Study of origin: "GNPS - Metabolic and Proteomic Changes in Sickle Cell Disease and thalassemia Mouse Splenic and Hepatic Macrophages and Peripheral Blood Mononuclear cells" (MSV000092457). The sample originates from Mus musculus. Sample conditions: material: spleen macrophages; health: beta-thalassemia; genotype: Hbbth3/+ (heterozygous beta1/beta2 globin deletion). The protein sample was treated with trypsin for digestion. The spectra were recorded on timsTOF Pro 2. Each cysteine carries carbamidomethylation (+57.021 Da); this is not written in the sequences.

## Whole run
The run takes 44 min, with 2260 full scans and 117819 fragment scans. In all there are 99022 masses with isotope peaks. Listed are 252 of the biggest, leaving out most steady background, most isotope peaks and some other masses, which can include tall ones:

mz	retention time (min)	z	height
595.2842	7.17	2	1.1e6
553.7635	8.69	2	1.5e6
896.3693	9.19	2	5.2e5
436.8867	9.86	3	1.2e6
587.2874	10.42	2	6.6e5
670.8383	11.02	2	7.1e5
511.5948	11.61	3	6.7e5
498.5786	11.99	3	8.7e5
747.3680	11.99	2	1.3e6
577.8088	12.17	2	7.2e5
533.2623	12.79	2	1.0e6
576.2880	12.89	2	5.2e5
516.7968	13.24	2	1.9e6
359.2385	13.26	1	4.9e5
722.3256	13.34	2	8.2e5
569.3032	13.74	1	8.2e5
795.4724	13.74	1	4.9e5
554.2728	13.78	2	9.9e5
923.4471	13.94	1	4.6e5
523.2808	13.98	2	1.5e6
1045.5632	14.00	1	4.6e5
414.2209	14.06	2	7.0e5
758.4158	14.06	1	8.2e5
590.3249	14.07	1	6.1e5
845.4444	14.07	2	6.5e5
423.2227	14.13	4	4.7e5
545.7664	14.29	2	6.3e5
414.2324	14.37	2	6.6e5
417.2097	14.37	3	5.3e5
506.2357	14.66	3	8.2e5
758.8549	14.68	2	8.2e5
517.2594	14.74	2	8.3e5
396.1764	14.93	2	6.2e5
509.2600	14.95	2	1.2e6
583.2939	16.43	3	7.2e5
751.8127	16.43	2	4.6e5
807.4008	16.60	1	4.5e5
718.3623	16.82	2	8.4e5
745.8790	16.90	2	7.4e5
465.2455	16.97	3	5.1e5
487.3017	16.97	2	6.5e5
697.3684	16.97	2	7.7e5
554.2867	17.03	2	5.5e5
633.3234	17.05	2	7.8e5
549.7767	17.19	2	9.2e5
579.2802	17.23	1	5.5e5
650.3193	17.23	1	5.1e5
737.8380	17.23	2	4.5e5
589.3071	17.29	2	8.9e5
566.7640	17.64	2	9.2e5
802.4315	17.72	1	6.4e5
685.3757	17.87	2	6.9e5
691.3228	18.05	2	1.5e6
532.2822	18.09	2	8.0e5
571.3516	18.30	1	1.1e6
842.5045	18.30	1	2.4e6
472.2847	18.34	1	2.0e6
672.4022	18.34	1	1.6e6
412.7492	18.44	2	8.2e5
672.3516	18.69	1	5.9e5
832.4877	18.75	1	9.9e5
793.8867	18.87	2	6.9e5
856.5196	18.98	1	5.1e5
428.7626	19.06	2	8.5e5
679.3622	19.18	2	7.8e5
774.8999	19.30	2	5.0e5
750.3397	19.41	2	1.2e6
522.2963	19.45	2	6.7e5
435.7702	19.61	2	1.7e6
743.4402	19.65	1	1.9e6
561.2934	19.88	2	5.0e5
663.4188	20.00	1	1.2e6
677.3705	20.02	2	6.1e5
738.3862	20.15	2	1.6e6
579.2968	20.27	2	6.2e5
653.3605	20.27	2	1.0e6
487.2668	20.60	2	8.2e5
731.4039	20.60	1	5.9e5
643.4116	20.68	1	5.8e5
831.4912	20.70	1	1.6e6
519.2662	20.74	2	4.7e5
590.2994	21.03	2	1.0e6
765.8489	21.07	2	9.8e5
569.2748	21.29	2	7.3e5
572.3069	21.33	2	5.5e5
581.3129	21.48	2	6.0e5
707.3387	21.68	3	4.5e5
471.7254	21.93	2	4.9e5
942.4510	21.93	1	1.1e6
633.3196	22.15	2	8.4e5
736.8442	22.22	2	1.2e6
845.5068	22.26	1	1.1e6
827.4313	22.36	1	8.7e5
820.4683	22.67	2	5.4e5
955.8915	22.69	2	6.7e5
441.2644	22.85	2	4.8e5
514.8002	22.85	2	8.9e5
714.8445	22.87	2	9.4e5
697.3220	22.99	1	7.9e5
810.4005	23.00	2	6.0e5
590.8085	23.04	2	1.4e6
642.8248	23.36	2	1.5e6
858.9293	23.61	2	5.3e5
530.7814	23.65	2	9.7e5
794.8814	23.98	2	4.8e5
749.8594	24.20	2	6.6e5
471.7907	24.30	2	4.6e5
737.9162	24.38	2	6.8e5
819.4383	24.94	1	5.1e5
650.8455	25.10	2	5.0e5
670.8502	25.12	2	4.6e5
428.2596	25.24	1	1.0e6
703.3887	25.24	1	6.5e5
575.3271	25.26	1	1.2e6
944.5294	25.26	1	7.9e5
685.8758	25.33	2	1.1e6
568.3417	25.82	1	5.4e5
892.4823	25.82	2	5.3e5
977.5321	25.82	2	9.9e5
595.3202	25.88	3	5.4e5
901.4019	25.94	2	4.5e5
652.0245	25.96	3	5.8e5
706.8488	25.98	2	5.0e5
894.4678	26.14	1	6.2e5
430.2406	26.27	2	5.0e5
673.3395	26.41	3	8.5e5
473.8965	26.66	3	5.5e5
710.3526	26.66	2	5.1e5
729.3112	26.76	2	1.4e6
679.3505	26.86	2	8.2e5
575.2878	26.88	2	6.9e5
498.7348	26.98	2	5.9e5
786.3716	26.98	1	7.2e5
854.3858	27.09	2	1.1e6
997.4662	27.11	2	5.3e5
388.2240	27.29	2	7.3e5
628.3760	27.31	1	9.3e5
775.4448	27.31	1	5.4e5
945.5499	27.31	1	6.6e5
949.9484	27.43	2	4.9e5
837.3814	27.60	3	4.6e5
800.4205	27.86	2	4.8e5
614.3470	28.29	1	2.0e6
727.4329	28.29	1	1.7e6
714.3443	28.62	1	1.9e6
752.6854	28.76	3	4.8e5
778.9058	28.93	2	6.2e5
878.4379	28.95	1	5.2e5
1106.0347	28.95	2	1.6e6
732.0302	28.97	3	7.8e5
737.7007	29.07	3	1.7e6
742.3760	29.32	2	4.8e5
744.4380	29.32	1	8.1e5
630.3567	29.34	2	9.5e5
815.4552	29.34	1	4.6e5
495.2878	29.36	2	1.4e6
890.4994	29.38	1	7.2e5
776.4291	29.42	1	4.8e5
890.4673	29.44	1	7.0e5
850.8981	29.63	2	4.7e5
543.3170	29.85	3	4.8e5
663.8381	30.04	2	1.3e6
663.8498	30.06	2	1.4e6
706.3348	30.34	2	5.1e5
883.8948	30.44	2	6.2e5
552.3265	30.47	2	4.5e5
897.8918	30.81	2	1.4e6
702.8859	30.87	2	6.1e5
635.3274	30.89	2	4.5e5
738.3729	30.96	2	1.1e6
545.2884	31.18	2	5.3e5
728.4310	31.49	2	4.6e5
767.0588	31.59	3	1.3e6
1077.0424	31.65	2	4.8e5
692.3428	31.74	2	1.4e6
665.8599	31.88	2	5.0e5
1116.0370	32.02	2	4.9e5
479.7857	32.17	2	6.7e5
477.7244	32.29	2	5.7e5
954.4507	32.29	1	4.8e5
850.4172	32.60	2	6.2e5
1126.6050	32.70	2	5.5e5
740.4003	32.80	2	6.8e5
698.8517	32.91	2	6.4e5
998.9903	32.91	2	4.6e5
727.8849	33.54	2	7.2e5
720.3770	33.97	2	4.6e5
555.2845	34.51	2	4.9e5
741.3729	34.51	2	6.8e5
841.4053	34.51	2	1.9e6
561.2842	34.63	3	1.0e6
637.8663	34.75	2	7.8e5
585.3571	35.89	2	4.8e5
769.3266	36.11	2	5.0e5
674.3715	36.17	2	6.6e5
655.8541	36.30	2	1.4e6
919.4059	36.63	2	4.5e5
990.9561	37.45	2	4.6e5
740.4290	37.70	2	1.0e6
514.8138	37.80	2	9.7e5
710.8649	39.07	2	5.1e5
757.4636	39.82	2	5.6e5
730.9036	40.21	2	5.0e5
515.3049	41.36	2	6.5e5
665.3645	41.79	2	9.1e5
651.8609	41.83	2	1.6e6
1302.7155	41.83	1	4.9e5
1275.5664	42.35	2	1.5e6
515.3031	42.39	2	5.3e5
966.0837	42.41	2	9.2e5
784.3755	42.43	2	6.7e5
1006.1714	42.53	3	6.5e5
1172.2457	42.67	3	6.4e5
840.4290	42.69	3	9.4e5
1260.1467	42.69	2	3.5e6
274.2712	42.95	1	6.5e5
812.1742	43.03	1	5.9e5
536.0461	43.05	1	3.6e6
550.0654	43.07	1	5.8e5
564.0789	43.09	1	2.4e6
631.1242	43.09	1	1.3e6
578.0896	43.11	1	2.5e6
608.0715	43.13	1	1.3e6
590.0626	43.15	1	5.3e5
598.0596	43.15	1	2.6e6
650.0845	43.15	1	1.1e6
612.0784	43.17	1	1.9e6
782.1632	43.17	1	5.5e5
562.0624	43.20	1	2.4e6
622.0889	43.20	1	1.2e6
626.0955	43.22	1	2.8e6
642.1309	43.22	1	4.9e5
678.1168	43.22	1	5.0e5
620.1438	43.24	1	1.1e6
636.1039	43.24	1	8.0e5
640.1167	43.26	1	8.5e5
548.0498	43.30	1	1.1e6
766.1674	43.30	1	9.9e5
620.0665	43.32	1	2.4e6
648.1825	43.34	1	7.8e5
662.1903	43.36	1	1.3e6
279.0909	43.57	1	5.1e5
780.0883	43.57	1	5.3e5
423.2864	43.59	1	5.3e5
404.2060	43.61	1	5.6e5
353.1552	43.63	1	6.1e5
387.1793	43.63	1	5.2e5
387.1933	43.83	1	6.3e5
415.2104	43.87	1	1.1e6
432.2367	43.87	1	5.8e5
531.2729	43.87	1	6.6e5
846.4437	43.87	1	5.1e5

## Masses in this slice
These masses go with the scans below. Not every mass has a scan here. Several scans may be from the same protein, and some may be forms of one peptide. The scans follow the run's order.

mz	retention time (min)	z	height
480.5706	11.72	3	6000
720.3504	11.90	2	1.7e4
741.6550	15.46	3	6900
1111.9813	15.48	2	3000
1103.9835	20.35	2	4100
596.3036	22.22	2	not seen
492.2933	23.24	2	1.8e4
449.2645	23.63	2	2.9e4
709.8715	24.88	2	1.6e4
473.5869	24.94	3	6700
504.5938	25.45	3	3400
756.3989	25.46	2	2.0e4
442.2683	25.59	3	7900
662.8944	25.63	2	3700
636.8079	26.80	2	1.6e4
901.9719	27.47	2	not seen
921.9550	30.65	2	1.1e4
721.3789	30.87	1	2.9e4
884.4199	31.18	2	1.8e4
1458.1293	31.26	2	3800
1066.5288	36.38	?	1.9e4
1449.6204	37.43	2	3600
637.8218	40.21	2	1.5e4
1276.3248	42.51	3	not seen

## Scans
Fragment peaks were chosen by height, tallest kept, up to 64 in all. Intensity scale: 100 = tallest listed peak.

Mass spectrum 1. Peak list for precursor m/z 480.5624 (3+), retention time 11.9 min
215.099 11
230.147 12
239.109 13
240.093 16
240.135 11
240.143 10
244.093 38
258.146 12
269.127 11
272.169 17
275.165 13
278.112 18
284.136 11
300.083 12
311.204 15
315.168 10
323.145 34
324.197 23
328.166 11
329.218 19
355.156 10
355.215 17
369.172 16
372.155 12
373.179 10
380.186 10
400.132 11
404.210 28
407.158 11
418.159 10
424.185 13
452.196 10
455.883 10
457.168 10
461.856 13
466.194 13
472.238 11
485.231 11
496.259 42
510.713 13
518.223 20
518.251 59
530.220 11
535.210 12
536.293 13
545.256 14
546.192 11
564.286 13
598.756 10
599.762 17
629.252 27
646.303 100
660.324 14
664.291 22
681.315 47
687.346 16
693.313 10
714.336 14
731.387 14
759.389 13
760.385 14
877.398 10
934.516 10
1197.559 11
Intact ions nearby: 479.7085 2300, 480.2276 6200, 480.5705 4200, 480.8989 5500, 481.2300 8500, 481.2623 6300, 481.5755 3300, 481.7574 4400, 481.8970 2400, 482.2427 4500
Match: TKVDSDLYNEQK (fairly high, 90%)
From: GTP-binding protein (Ifi47, Q61635)
Peak annotations: 230.147: b(2); 258.146: y(2)-NH3; 275.165: y(2); 311.204: b(3)-H2O; 329.218: b(3); 404.210: y(3); 518.251: y(4); 535.210: YNEQ internal; 646.303: b(6); 664.291: y(5)-NH3; 681.315: y(5); 731.387: a(7); 759.389: b(7)

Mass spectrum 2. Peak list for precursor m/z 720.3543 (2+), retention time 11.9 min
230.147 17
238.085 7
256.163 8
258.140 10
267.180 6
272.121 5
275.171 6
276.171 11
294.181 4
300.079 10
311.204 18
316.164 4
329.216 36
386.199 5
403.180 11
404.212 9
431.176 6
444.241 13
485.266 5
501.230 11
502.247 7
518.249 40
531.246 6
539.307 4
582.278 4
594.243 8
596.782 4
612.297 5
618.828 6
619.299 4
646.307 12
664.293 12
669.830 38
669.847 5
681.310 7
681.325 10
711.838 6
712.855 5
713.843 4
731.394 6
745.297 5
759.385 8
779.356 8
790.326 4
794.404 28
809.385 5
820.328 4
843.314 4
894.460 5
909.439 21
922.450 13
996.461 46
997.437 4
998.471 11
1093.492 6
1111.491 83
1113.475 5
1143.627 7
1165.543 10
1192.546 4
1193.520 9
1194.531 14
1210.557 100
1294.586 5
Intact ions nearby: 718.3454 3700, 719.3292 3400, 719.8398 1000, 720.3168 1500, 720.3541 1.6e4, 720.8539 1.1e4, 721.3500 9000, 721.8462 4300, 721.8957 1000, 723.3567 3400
Same neutral mass as scan 1, in a different charge state and at about the same time. The peaks in common include that scan's b(2), b(3), b(6), b(7), y(2), y(3), y(4) and y(5).
Match: TKVDSDLYNEQK (high, 99%)
From: GTP-binding protein (Ifi47, Q61635)
Peak annotations: 230.147: b(2); 258.140: y(2)-NH3; 275.171: y(2); 311.204: b(3)-H2O; 329.216: b(3); 386.199: y(3)-H2O; 404.212: y(3); 431.176: DSDL internal; 444.241: b(4); 501.230: y(4)-NH3; 518.249: y(4); 596.782: y(10)-H2O(2+); 646.307: b(6); 664.293: y(5)-NH3; 669.830: y(11)(2+); 681.325: y(5); 711.838: prec-NH3(2+); 731.394: a(7); 759.385: b(7); 794.404: y(6); 894.460: a(8); 909.439: y(7); 922.450: b(8); 996.461: y(8); 1093.492: y(9)-H2O; 1111.491: y(9); 1165.543: b(10); 1192.546: y(10)-H2O; 1193.520: y(10)-NH3; 1210.557: y(10)

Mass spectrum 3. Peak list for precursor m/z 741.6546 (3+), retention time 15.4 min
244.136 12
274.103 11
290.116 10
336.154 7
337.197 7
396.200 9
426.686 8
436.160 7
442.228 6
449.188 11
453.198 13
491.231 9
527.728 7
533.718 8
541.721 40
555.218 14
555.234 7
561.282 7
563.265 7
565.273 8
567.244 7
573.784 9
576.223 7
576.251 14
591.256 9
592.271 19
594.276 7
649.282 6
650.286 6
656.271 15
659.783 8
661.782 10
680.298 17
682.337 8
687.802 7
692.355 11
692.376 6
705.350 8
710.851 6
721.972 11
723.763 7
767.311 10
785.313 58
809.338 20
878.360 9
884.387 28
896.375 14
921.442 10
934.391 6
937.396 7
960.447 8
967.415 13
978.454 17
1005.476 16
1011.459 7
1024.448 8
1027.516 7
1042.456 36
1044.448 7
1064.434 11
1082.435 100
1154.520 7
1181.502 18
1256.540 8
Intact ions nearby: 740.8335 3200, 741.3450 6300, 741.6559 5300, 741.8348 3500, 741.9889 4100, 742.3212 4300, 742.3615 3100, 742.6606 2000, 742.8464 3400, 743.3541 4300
Match: GLGHEADESADVGTVETTM(ox)CK (high, 99%)
From: GTP-binding protein (Ifi47, Q61635)
Peak annotations: 274.103: SAD internal; 290.116: y(2)-NH3; 491.231: y(4)-CH4SO; 541.721: b(11)(2+); 555.234: y(4); 565.273: b(6); 591.256: b(12)(2+); 592.271: y(5)-CH4SO; 656.271: y(5); 680.298: b(7); 767.311: y(6)-H2O; 785.313: y(6); 809.338: b(8); 878.360: b(9)-H2O; 884.387: y(7); 896.375: b(9); 967.415: b(10); 978.454: y(9)-CH4SO; 1024.448: y(9)-H2O; 1042.456: y(9); 1064.434: b(11)-H2O; 1082.435: b(11); 1181.502: b(12); 1256.540: y(11)

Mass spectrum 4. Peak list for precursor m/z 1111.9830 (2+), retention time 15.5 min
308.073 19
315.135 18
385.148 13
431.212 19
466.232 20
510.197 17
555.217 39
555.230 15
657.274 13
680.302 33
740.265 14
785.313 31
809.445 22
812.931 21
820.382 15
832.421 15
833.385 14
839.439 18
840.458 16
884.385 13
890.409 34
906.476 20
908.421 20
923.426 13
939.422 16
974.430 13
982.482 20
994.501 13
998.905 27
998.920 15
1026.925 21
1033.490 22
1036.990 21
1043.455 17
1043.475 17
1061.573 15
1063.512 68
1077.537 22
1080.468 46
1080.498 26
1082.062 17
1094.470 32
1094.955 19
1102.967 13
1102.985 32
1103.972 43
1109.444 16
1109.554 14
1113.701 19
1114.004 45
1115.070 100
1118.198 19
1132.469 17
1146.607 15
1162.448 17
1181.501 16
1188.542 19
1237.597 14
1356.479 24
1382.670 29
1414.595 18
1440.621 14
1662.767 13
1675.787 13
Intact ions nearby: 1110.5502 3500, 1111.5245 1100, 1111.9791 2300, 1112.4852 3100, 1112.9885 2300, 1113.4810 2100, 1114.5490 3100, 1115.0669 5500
The same neutral mass as scan 3, in a different charge state and at about the same time. Recurring here: that scan's b(7), b(12), y(4), y(6) and y(7).
Match: GLGHEADESADVGTVETTM(ox)CK (fairly high, 90%)
From: GTP-binding protein (Ifi47, Q61635)
Peak annotations: 555.230: y(4); 680.302: b(7); 785.313: y(6); 820.382: y(7)-CH4SO; 884.385: y(7); 1026.925: y(19)(2+); 1102.967: prec-H2O(2+); 1181.501: b(12); 1414.595: y(13)

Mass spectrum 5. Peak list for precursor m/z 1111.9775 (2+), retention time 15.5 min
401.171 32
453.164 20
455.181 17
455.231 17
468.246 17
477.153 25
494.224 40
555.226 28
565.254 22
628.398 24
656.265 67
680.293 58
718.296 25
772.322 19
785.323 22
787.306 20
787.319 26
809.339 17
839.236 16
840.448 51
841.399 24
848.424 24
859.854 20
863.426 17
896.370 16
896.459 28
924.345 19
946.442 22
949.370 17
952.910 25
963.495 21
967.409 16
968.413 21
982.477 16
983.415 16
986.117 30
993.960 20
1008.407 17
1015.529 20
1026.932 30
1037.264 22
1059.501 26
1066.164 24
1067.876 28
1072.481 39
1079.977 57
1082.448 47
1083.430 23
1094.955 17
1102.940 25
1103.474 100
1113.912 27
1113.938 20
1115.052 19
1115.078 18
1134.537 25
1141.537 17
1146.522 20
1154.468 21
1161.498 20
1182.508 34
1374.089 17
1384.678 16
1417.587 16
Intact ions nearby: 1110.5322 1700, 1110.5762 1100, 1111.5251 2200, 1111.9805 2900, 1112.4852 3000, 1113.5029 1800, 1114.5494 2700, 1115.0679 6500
Same neutral mass as scan 3, at another charge and at about the same time. The peaks in common include scan 3's b(7), b(8), b(9), b(10), b(11), y(4), y(5) and y(6).
Match: GLGHEADESADVGTVETTM(ox)CK (fairly high, 90%)
From: GTP-binding protein (Ifi47, Q61635)
Peak annotations: 555.226: y(4); 656.265: y(5); 680.293: b(7); 772.322: y(14)(2+); 785.323: y(6); 809.339: b(8); 896.370: b(9); 967.409: b(10); 968.413: y(8)-NH3; 1026.932: y(19)(2+); 1079.977: prec-CH4SO(2+); 1082.448: b(11); 1103.474: prec-NH3(2+); 1141.537: y(10)

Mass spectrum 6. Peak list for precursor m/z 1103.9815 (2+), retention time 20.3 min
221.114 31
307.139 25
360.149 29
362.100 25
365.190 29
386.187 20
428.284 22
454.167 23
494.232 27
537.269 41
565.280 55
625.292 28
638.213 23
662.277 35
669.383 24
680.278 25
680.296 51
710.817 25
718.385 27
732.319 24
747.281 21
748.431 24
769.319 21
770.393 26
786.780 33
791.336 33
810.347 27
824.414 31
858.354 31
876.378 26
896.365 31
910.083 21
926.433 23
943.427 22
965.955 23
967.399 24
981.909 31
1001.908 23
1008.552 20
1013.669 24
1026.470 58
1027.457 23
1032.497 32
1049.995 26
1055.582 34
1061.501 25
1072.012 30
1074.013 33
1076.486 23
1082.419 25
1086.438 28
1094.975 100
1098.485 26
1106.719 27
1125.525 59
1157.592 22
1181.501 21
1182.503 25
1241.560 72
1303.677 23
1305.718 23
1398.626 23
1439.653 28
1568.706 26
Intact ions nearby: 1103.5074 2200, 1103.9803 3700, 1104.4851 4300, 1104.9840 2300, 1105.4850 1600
Compared with scan 5, this peptide measures about 15.99 Da lighter. The peaks in common include scan 5's b(7), b(9) and b(10). Moved by the same mass: that scan's y(6) to 769.319, y(10) to 1125.525.
Match: GLGHEADESADVGTVETTMCK (high, 99%)
From: GTP-binding protein (Ifi47, Q61635)
Peak annotations: 307.139: y(2); 365.190: b(4); 494.232: b(5); 565.280: b(6); 662.277: b(7)-H2O; 680.296: b(7); 710.817: b(15)-H2O(2+); 769.319: y(6); 791.336: b(8)-H2O; 876.378: b(18)-H2O(2+); 896.365: b(9); 967.399: b(10); 981.909: y(18)-NH3(2+); 1026.470: y(9); 1082.419: b(11); 1094.975: prec-H2O(2+); 1125.525: y(10); 1181.501: b(12); 1182.503: b(12) M+1; 1398.626: y(13)

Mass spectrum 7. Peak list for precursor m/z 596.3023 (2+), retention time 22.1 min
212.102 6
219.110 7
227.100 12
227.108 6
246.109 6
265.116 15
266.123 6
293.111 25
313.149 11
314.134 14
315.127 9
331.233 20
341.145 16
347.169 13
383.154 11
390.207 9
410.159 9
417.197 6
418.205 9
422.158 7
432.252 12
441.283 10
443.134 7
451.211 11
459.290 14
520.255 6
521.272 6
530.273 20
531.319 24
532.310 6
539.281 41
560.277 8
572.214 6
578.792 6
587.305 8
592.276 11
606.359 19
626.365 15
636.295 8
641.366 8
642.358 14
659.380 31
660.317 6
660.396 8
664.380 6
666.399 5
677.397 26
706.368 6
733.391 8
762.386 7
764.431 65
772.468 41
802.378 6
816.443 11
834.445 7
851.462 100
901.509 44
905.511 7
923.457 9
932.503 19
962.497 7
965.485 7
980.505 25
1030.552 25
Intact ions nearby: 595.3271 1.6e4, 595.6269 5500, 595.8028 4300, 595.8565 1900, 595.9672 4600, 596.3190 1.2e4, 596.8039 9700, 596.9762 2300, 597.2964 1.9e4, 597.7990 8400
Match: GGPESSAFQALK (high, 99%)
From: GTP-binding protein (Ifi47, Q61635)
Peak annotations: 212.102: b(3); 246.109: SSA internal; 313.149: a(4); 314.134: PES internal; 331.233: y(3); 341.145: b(4); 347.169: AFQ internal; 418.205: AFQA internal; 441.283: y(4)-H2O; 459.290: y(4); 530.273: y(10)-H2O(2+); 539.281: y(10)(2+); 606.359: y(5); 677.397: y(6); 764.431: y(7); 851.462: y(8); 962.497: y(9)-H2O; 980.505: y(9)

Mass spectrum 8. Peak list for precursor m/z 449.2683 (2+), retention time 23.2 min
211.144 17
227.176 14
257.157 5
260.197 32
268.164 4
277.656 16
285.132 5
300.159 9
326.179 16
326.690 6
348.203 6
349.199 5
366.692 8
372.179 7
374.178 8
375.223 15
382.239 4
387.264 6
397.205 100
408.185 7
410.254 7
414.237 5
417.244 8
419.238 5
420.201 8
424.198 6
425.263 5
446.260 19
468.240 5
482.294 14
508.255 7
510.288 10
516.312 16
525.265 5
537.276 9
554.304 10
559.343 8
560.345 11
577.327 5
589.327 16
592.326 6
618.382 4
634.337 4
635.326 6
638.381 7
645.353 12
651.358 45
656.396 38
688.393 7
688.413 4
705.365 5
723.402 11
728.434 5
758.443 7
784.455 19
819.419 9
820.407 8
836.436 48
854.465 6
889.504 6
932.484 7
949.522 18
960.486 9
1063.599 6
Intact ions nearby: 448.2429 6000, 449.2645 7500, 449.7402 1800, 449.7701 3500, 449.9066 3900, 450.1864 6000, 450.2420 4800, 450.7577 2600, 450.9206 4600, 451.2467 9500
Match: LGAPLADIK (high, 99%)
From: GTP-binding protein (Ifi47, Q61635)
Peak annotations: 260.197: y(2); 375.223: y(3); 446.260: y(4); 559.343: y(5); 638.381: y(6)-H2O; 656.396: y(6); 784.455: y(8)
Likely interfering peptide: MGPLINAPHLER (3+, m/z 449.91): 417.244: y(3); 554.304: y(4); 651.358: y(5); 836.436: y(7); 949.522: y(8)

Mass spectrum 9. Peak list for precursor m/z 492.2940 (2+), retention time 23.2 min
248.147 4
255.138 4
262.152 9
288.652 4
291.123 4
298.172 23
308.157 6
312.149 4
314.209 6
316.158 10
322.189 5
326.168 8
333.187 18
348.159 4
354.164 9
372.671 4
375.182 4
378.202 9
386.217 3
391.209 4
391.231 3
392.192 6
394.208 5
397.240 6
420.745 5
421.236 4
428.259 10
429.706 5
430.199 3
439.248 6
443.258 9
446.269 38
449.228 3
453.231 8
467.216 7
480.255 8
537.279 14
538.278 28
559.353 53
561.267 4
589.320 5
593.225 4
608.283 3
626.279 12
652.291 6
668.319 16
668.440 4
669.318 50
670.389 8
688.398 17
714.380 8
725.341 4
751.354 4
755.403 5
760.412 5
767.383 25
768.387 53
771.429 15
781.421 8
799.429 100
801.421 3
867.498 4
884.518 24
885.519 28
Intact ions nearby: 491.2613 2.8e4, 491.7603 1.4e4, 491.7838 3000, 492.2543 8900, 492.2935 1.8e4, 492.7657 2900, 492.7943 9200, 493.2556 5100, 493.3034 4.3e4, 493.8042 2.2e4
Match: VLT(-h2o)EIIASR (fairly high, 85%) or VLTE(-h2o)IIASR (very low, 5%)
From: Annexin A5 (Anxa5, P48036)
Peak annotations for the leading candidate: 262.152: y(2); 308.157: LT(-h2o)E-H2O internal; 316.158: y(3)-NH3; 326.168: LT(-h2o)E internal; 333.187: y(3); 386.217: y(7)(2+); 428.259: y(4)-H2O; 446.269: y(4); 559.353: y(5); 670.389: y(6)-H2O; 688.398: y(6); 771.429: y(7); 867.498: y(8)-NH3; 884.518: y(8)

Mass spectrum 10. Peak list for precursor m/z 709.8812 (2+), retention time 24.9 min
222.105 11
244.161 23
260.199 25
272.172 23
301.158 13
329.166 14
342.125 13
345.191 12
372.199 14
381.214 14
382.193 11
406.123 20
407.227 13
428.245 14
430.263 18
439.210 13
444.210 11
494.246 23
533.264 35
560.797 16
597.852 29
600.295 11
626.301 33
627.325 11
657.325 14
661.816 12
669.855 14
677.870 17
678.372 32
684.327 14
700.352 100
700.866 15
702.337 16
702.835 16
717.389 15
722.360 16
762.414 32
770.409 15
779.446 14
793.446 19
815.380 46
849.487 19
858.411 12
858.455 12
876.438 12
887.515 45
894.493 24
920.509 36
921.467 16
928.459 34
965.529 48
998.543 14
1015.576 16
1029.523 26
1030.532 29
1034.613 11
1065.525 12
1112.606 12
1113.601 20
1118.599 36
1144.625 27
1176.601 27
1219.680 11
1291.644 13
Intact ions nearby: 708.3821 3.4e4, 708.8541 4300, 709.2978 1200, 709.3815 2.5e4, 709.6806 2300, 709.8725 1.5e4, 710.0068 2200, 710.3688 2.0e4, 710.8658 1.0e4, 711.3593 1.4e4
Match: KNFATSLYSM(ox)IK (fairly high, 90%)
From: Annexin A5 (Anxa5, P48036)
Peak annotations: 260.199: y(2); 372.199: b(3)-H2O; 407.227: y(3); 430.263: y(4)-CH4SO; 657.325: y(5); 677.870: prec-CH4SO(2+); 700.866: prec-H2O(2+); 762.414: b(7); 770.409: y(6); 793.446: y(7)-CH4SO; 894.493: y(8)-CH4SO; 965.529: y(9)-CH4SO; 1029.523: y(9); 1030.532: y(9) M+1; 1176.601: y(10)

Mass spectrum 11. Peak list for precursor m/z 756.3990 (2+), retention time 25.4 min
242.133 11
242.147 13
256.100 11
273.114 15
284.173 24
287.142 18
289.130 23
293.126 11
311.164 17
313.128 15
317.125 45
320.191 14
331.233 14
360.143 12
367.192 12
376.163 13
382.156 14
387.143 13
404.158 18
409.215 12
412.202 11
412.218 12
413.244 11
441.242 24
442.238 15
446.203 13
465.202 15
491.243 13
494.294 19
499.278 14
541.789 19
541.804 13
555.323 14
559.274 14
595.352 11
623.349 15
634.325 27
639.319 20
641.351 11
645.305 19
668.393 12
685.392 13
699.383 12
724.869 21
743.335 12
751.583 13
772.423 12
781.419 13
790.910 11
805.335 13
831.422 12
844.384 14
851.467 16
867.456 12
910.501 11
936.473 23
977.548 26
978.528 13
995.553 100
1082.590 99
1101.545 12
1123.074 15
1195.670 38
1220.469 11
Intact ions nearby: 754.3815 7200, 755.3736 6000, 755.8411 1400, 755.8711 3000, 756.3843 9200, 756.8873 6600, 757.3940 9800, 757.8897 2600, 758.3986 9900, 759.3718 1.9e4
Match: AGGMLSPETLTGIHK (high, 99%)
From: GTP-binding protein (Ifi47, Q61635)
Peak annotations: 284.173: y(2); 289.130: a(4); 317.125: b(4); 409.215: TGIH internal; 412.202: b(5)-H2O; 441.242: y(8)-NH3(2+); 541.789: y(10)(2+); 555.323: y(5); 743.335: b(8); 844.384: b(9); 977.548: y(9)-H2O; 978.528: y(9)-NH3; 995.553: y(9); 1082.590: y(10); 1195.670: y(11)

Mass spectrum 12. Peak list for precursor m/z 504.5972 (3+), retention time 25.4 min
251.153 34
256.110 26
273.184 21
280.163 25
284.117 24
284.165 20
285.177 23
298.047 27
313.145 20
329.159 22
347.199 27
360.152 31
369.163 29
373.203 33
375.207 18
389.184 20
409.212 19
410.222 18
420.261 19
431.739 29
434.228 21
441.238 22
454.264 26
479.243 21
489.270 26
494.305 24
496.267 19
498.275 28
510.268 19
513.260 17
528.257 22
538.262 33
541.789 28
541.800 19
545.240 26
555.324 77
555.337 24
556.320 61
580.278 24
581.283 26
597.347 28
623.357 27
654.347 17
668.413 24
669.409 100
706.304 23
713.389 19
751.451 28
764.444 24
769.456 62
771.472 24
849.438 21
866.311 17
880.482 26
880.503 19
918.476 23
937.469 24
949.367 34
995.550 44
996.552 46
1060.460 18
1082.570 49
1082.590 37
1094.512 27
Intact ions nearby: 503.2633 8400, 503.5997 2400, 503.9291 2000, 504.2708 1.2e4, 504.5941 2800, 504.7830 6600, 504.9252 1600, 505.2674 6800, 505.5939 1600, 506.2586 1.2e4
The same neutral mass as scan 11, in a different charge state and at about the same time. The peaks in common include scan 11's y(5), y(9), y(10) and y(10)(2+).
Match: AGGMLSPETLTGIHK (fairly high, 90%)
From: GTP-binding protein (Ifi47, Q61635)
Peak annotations: 389.184: GMLS internal; 441.238: y(8)-NH3(2+); 489.270: y(9)-H2O(2+); 498.275: y(9)(2+); 541.800: y(10)(2+); 555.324: y(5); 668.413: y(6); 751.451: y(7)-H2O; 769.456: y(7); 880.482: y(8)-H2O; 995.550: y(9); 996.552: y(9) M+1; 1082.590: y(10)

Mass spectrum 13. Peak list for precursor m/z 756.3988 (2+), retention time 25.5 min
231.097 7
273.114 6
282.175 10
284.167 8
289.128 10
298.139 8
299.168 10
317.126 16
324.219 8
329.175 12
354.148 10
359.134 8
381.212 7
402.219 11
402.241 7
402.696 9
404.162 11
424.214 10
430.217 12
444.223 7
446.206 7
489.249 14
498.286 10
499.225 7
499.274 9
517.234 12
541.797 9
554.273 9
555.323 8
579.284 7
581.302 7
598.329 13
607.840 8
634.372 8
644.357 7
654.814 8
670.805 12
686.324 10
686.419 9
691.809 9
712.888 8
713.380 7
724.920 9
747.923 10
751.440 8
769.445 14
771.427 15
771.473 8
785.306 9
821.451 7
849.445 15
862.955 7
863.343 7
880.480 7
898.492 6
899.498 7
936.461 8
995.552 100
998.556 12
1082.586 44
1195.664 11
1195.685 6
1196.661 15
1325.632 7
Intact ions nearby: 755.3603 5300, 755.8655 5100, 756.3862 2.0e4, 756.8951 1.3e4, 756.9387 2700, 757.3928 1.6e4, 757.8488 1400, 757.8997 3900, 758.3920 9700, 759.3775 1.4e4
Same precursor as scan 11 and at about the same time. The peaks in common include that scan's b(4), y(2), y(5), y(9), y(10), y(10)(2+) and y(11).
Match: AGGMLSPETLTGIHK (high, 99%)
From: GTP-binding protein (Ifi47, Q61635)
Peak annotations: 284.167: y(2); 317.126: b(4); 430.217: b(5); 489.249: a(6); 498.286: y(9)(2+); 499.225: b(6)-H2O; 517.234: b(6); 541.797: y(10)(2+); 555.323: y(5); 598.329: y(11)(2+); 751.440: y(7)-H2O; 769.445: y(7); 880.480: y(8)-H2O; 898.492: y(8); 899.498: y(8) M+1; 995.552: y(9); 1082.586: y(10); 1195.664: y(11); 1196.661: y(11) M+1

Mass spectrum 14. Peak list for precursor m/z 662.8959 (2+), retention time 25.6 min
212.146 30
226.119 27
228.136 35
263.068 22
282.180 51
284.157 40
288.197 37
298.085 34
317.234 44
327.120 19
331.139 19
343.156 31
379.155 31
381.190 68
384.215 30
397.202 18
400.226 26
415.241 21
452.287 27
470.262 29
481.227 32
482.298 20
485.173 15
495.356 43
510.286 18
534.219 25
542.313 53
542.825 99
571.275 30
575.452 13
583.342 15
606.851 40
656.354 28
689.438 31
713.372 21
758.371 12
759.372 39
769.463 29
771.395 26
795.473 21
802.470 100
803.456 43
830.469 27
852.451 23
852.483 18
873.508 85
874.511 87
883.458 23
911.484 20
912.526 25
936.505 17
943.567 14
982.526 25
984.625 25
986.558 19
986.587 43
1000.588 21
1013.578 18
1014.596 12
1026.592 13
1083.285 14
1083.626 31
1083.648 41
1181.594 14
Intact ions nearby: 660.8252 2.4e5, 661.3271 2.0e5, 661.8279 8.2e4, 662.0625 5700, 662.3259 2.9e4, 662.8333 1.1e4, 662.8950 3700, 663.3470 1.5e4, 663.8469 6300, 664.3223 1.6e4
Relative to scan 8, this peptide measures about 427.26 Da heavier. Moved by the same mass: that scan's y(3) to 802.470 (y(7) here), y(4) to 873.508 (y(8) here), y(5) to 986.587 (y(9) here), y(6) to 1083.648 (y(10) here).
Match: LGAPLADIKGELK (fairly high, 90%)
From: GTP-binding protein (Ifi47, Q61635)
Peak annotations: 452.287: b(5); 802.470: y(7); 873.508: y(8); 874.511: y(8) M+1; 986.587: y(9); 1083.648: y(10)

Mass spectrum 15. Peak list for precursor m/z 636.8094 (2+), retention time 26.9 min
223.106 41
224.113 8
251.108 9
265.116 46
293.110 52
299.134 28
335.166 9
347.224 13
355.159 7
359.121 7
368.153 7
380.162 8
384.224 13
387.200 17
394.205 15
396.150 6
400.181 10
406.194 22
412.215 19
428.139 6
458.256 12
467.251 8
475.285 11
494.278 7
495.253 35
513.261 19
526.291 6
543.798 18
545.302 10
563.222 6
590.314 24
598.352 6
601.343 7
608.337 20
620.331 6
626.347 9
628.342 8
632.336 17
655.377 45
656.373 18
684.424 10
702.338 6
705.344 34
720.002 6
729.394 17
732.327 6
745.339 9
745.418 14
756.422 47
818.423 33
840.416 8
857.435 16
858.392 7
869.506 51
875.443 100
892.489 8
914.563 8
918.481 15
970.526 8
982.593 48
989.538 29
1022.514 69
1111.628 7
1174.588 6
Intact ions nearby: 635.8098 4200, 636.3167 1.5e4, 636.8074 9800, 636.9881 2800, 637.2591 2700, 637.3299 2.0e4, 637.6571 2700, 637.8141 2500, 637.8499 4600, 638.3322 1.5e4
Match: SYFGLDDQSIK (high, 99%)
From: GTP-binding protein (Ifi47, Q61635)
Peak annotations: 223.106: a(2); 347.224: y(3); 359.121: DDQ internal; 380.162: b(3)-H2O; 458.256: y(4)-NH3; 475.285: y(4); 590.314: y(5); 705.344: y(6); 818.423: y(7); 857.435: y(8)-H2O; 875.443: y(8); 1022.514: y(9)

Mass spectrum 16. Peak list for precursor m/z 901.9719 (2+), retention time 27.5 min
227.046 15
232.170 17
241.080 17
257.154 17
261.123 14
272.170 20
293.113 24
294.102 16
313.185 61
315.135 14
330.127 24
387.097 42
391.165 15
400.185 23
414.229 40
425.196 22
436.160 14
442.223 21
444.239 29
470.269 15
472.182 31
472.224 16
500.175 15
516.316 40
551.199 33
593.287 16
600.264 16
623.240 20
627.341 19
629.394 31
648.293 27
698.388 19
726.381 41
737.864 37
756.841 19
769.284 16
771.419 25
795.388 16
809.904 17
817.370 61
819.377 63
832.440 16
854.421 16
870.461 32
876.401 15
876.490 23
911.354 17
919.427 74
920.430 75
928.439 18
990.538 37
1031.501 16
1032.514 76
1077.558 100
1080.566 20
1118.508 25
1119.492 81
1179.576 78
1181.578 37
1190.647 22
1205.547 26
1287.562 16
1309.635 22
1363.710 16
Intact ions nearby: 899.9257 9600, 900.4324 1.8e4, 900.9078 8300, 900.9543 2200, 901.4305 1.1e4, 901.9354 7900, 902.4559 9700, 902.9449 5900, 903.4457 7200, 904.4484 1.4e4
Match: ALQEGNLSDVM(ox)IQIQK (high, 99%)
From: GTP-binding protein (Ifi47, Q61635)
Peak annotations: 313.185: b(3); 425.196: b(4)-NH3; 442.223: b(4); 516.316: y(4); 629.394: y(5); 726.381: b(7); 795.388: b(8)-H2O; 809.904: y(14)(2+); 928.439: b(9); 990.538: y(8); 1077.558: y(9); 1190.647: y(10)

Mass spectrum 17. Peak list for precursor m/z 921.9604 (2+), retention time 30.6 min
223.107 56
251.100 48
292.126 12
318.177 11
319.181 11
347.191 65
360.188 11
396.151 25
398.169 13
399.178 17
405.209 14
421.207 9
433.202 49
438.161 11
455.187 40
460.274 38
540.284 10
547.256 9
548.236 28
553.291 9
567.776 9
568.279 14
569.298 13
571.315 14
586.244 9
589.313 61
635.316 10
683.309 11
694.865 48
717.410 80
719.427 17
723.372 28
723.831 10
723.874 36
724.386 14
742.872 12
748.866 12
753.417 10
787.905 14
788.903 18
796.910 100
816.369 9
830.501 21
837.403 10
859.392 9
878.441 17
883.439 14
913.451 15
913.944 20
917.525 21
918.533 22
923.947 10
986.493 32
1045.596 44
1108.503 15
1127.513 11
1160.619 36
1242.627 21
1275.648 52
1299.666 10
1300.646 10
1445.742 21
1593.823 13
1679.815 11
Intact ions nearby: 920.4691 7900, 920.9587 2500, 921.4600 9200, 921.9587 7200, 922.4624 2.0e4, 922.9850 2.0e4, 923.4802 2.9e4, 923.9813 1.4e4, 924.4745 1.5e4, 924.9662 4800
Relative to scan 15, this peptide measures about 570.30 Da heavier. Shifted by that mass: that scan's y(3) to 917.525 (y(8) here), y(4) to 1045.596 (y(9) here), y(5) to 1160.619 (y(10) here), y(6) to 1275.648 (y(11) here), y(8) to 1445.742 (y(13) here).
Match: SYFGLDDQSIKEIAEK (high, 99%)
From: GTP-binding protein (Ifi47, Q61635)
Peak annotations: 223.107: a(2); 251.100: b(2); 318.177: FGL internal; 347.191: y(3); 398.169: b(3); 455.187: b(4); 460.274: y(4); 540.284: a(5); 568.279: b(5); 571.315: y(5)-H2O; 589.313: y(5); 683.309: b(6); 694.865: y(12)(2+); 717.410: y(6); 723.372: y(13)(2+); 723.874: y(13)(2+) M+1; 748.866: b(13)(2+); 787.905: y(14)-H2O(2+); 796.910: y(14)(2+); 830.501: y(7); 878.441: y(15)(2+); 913.451: prec-NH3(2+); 917.525: y(8); 918.533: y(8) M+1; 1045.596: y(9); 1108.503: b(10)-H2O; 1160.619: y(10); 1275.648: y(11); 1445.742: y(13)

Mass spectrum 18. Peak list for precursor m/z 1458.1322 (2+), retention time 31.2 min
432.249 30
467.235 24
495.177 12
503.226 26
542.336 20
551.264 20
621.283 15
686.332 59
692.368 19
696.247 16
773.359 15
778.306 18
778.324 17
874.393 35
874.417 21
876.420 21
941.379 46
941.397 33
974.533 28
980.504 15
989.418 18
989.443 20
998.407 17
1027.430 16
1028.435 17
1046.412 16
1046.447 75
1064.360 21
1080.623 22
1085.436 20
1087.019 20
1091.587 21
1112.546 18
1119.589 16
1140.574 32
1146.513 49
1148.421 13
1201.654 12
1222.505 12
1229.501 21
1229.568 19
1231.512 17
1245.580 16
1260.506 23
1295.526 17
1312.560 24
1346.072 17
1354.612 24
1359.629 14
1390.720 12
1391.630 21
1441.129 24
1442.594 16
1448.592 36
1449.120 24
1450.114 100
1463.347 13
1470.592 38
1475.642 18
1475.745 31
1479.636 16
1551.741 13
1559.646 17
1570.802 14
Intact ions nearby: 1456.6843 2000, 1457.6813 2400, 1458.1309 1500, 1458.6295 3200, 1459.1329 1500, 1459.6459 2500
Match: QVYEEEYGSNLEDDVVGDTSGYYQR (fairly high, 90%)
From: Annexin A5 (Anxa5, P48036)
Peak annotations: 686.332: y(5); 773.359: y(6); 778.324: b(6); 874.417: y(7); 941.397: b(7); 989.443: y(8); 998.407: b(8); 1028.435: y(9)-H2O; 1046.447: y(9); 1085.436: b(9); 1295.526: b(11)-NH3; 1312.560: b(11); 1359.629: y(12); 1449.120: prec-H2O(2+)

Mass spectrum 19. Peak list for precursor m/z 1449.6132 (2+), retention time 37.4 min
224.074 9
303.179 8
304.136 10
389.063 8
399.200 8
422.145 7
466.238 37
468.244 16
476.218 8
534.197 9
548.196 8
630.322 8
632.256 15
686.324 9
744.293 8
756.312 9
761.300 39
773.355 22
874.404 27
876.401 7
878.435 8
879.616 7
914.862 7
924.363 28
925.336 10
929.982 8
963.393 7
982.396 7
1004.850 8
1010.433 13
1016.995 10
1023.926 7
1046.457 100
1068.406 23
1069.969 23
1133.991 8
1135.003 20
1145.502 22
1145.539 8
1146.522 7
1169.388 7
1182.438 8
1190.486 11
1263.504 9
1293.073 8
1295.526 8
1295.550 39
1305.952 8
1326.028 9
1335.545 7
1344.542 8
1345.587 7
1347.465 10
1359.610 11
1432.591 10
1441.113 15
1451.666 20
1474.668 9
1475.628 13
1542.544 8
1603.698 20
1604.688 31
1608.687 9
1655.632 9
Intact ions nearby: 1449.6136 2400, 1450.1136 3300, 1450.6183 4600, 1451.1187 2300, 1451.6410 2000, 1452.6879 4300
Relative to scan 18, the neutral mass is about 17.04 Da lighter. The peaks in common include scan 18's y(5), y(6), y(7), y(9) and y(12). Moved by the same mass: that scan's b(6) to 761.300, b(7) to 924.363, b(9) to 1068.406, b(11) to 1295.550.
Match: (pyro)-QVYEEEYGSNLEDDVVGDTSGYYQR (high, 99%)
From: Annexin A5 (Anxa5, P48036)
Peak annotations: 303.179: y(2); 466.238: y(3); 632.256: b(5); 686.324: y(5); 761.300: b(6); 773.355: y(6); 874.404: y(7); 924.363: b(7); 1046.457: y(9); 1068.406: b(9); 1133.991: y(20)(2+); 1145.539: y(10); 1182.438: b(10); 1295.550: b(11); 1335.545: y(23)-H2O(2+); 1344.542: y(23)(2+); 1359.610: y(12); 1441.113: prec-NH3(2+); 1474.668: y(13); 1603.698: y(14)

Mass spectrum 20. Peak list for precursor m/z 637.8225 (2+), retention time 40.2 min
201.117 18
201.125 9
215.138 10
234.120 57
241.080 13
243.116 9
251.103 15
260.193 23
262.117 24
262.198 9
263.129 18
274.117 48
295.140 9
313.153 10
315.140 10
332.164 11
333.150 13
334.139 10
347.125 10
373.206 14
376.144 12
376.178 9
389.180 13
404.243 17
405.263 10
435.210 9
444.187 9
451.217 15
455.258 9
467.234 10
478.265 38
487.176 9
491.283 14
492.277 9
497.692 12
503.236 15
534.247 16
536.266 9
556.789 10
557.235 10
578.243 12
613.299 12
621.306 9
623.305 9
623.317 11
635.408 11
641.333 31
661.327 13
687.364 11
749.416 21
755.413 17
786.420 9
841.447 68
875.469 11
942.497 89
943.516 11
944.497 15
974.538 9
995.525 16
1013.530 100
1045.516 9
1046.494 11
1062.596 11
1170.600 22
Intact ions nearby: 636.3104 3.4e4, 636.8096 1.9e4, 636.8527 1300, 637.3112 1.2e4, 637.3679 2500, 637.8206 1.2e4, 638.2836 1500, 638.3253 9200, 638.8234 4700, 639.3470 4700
Match: NFATSLYSMIK (high, 99%)
From: Annexin A5 (Anxa5, P48036)
Peak annotations: 234.120: a(2); 251.103: YS internal; 260.193: y(2); 262.117: b(2); 315.140: b(3)-H2O; 332.164: SMI internal; 333.150: b(3); 373.206: ATSL internal; 451.217: SLYS internal; 478.265: y(4); 623.317: y(5)-H2O; 641.333: y(5); 841.447: y(7); 942.497: y(8); 995.525: y(9)-H2O; 1013.530: y(9)

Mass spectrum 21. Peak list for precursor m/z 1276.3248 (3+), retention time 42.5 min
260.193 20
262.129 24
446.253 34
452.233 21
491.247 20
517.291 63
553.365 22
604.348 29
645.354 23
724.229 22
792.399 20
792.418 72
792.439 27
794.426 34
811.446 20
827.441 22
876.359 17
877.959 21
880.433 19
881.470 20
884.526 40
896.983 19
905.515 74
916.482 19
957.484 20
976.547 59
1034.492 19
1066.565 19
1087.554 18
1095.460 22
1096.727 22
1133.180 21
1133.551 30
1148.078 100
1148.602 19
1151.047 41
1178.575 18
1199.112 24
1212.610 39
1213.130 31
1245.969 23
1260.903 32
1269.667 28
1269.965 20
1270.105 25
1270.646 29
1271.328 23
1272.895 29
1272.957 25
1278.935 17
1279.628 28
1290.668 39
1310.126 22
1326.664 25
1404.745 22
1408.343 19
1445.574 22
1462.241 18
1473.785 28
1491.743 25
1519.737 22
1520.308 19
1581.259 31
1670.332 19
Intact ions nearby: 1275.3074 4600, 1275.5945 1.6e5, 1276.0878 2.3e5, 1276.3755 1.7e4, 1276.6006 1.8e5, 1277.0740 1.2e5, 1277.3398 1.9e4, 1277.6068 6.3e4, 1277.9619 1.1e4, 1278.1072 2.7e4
Match: M(ox)LVVLLQANRDPDTAIDDAQVELDAQALFQAGELK (fairly high, 90%)
From: Annexin A5 (Anxa5, P48036)
Peak annotations: 260.193: y(2); 446.253: y(4); 517.291: y(5); 645.354: y(6); 792.418: y(7); 827.441: b(15)(2+); 884.526: b(8); 905.515: y(8); 976.547: y(9); 1087.554: y(20)(2+); 1148.078: b(21)(2+); 1212.610: b(22)(2+); 1270.646: prec-NH3(3+); 1279.628: y(24)(2+); 1290.668: y(12); 1326.664: b(24)(2+)

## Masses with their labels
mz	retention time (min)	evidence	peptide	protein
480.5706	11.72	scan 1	TKVDSDLYNEQK	Ifi47
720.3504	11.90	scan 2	TKVDSDLYNEQK	Ifi47
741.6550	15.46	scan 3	GLGHEADESADVGTVETTM(ox)CK	Ifi47
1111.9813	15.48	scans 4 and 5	GLGHEADESADVGTVETTM(ox)CK	Ifi47
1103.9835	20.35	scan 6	GLGHEADESADVGTVETTMCK	Ifi47
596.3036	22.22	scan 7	GGPESSAFQALK	Ifi47
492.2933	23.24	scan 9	VLT(-h2o)EIIASR (site uncertain)	Anxa5
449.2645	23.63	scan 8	LGAPLADIK	Ifi47
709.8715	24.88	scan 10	KNFATSLYSM(ox)IK	Anxa5
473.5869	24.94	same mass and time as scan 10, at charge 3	KNFATSLYSM(ox)IK	Anxa5
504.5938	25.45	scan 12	AGGMLSPETLTGIHK	Ifi47
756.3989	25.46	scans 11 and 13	AGGMLSPETLTGIHK	Ifi47
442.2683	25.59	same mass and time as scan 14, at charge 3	LGAPLADIKGELK	Ifi47
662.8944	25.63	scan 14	LGAPLADIKGELK	Ifi47
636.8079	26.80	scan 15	SYFGLDDQSIK	Ifi47
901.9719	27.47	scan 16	ALQEGNLSDVM(ox)IQIQK	Ifi47
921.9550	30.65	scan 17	SYFGLDDQSIKEIAEK	Ifi47
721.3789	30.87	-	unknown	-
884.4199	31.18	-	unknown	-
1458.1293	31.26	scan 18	QVYEEEYGSNLEDDVVGDTSGYYQR	Anxa5
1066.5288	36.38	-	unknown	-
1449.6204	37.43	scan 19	(pyro)-QVYEEEYGSNLEDDVVGDTSGYYQR	Anxa5
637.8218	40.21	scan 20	NFATSLYSMIK	Anxa5
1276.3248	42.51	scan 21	M(ox)LVVLLQANRDPDTAIDDAQVELDAQALFQAGELK	Anxa5

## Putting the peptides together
- Scans 1, 2, 3, 4, 5, 6, 7, 8, 11, 12, 13, 14, 15, 16 and 17: 9 peptides of GTP-binding protein (Ifi47, Q61635). These scans cover residues 35-65, 96-116, 188-199, 323-351 and 380-391 of its 420 residues.
- Scans 9, 10, 18, 19, 20 and 21: 5 peptides of Annexin A5 (Anxa5, P48036). These scans cover residues 107-115, 125-184 and 288-299 of its 319 residues.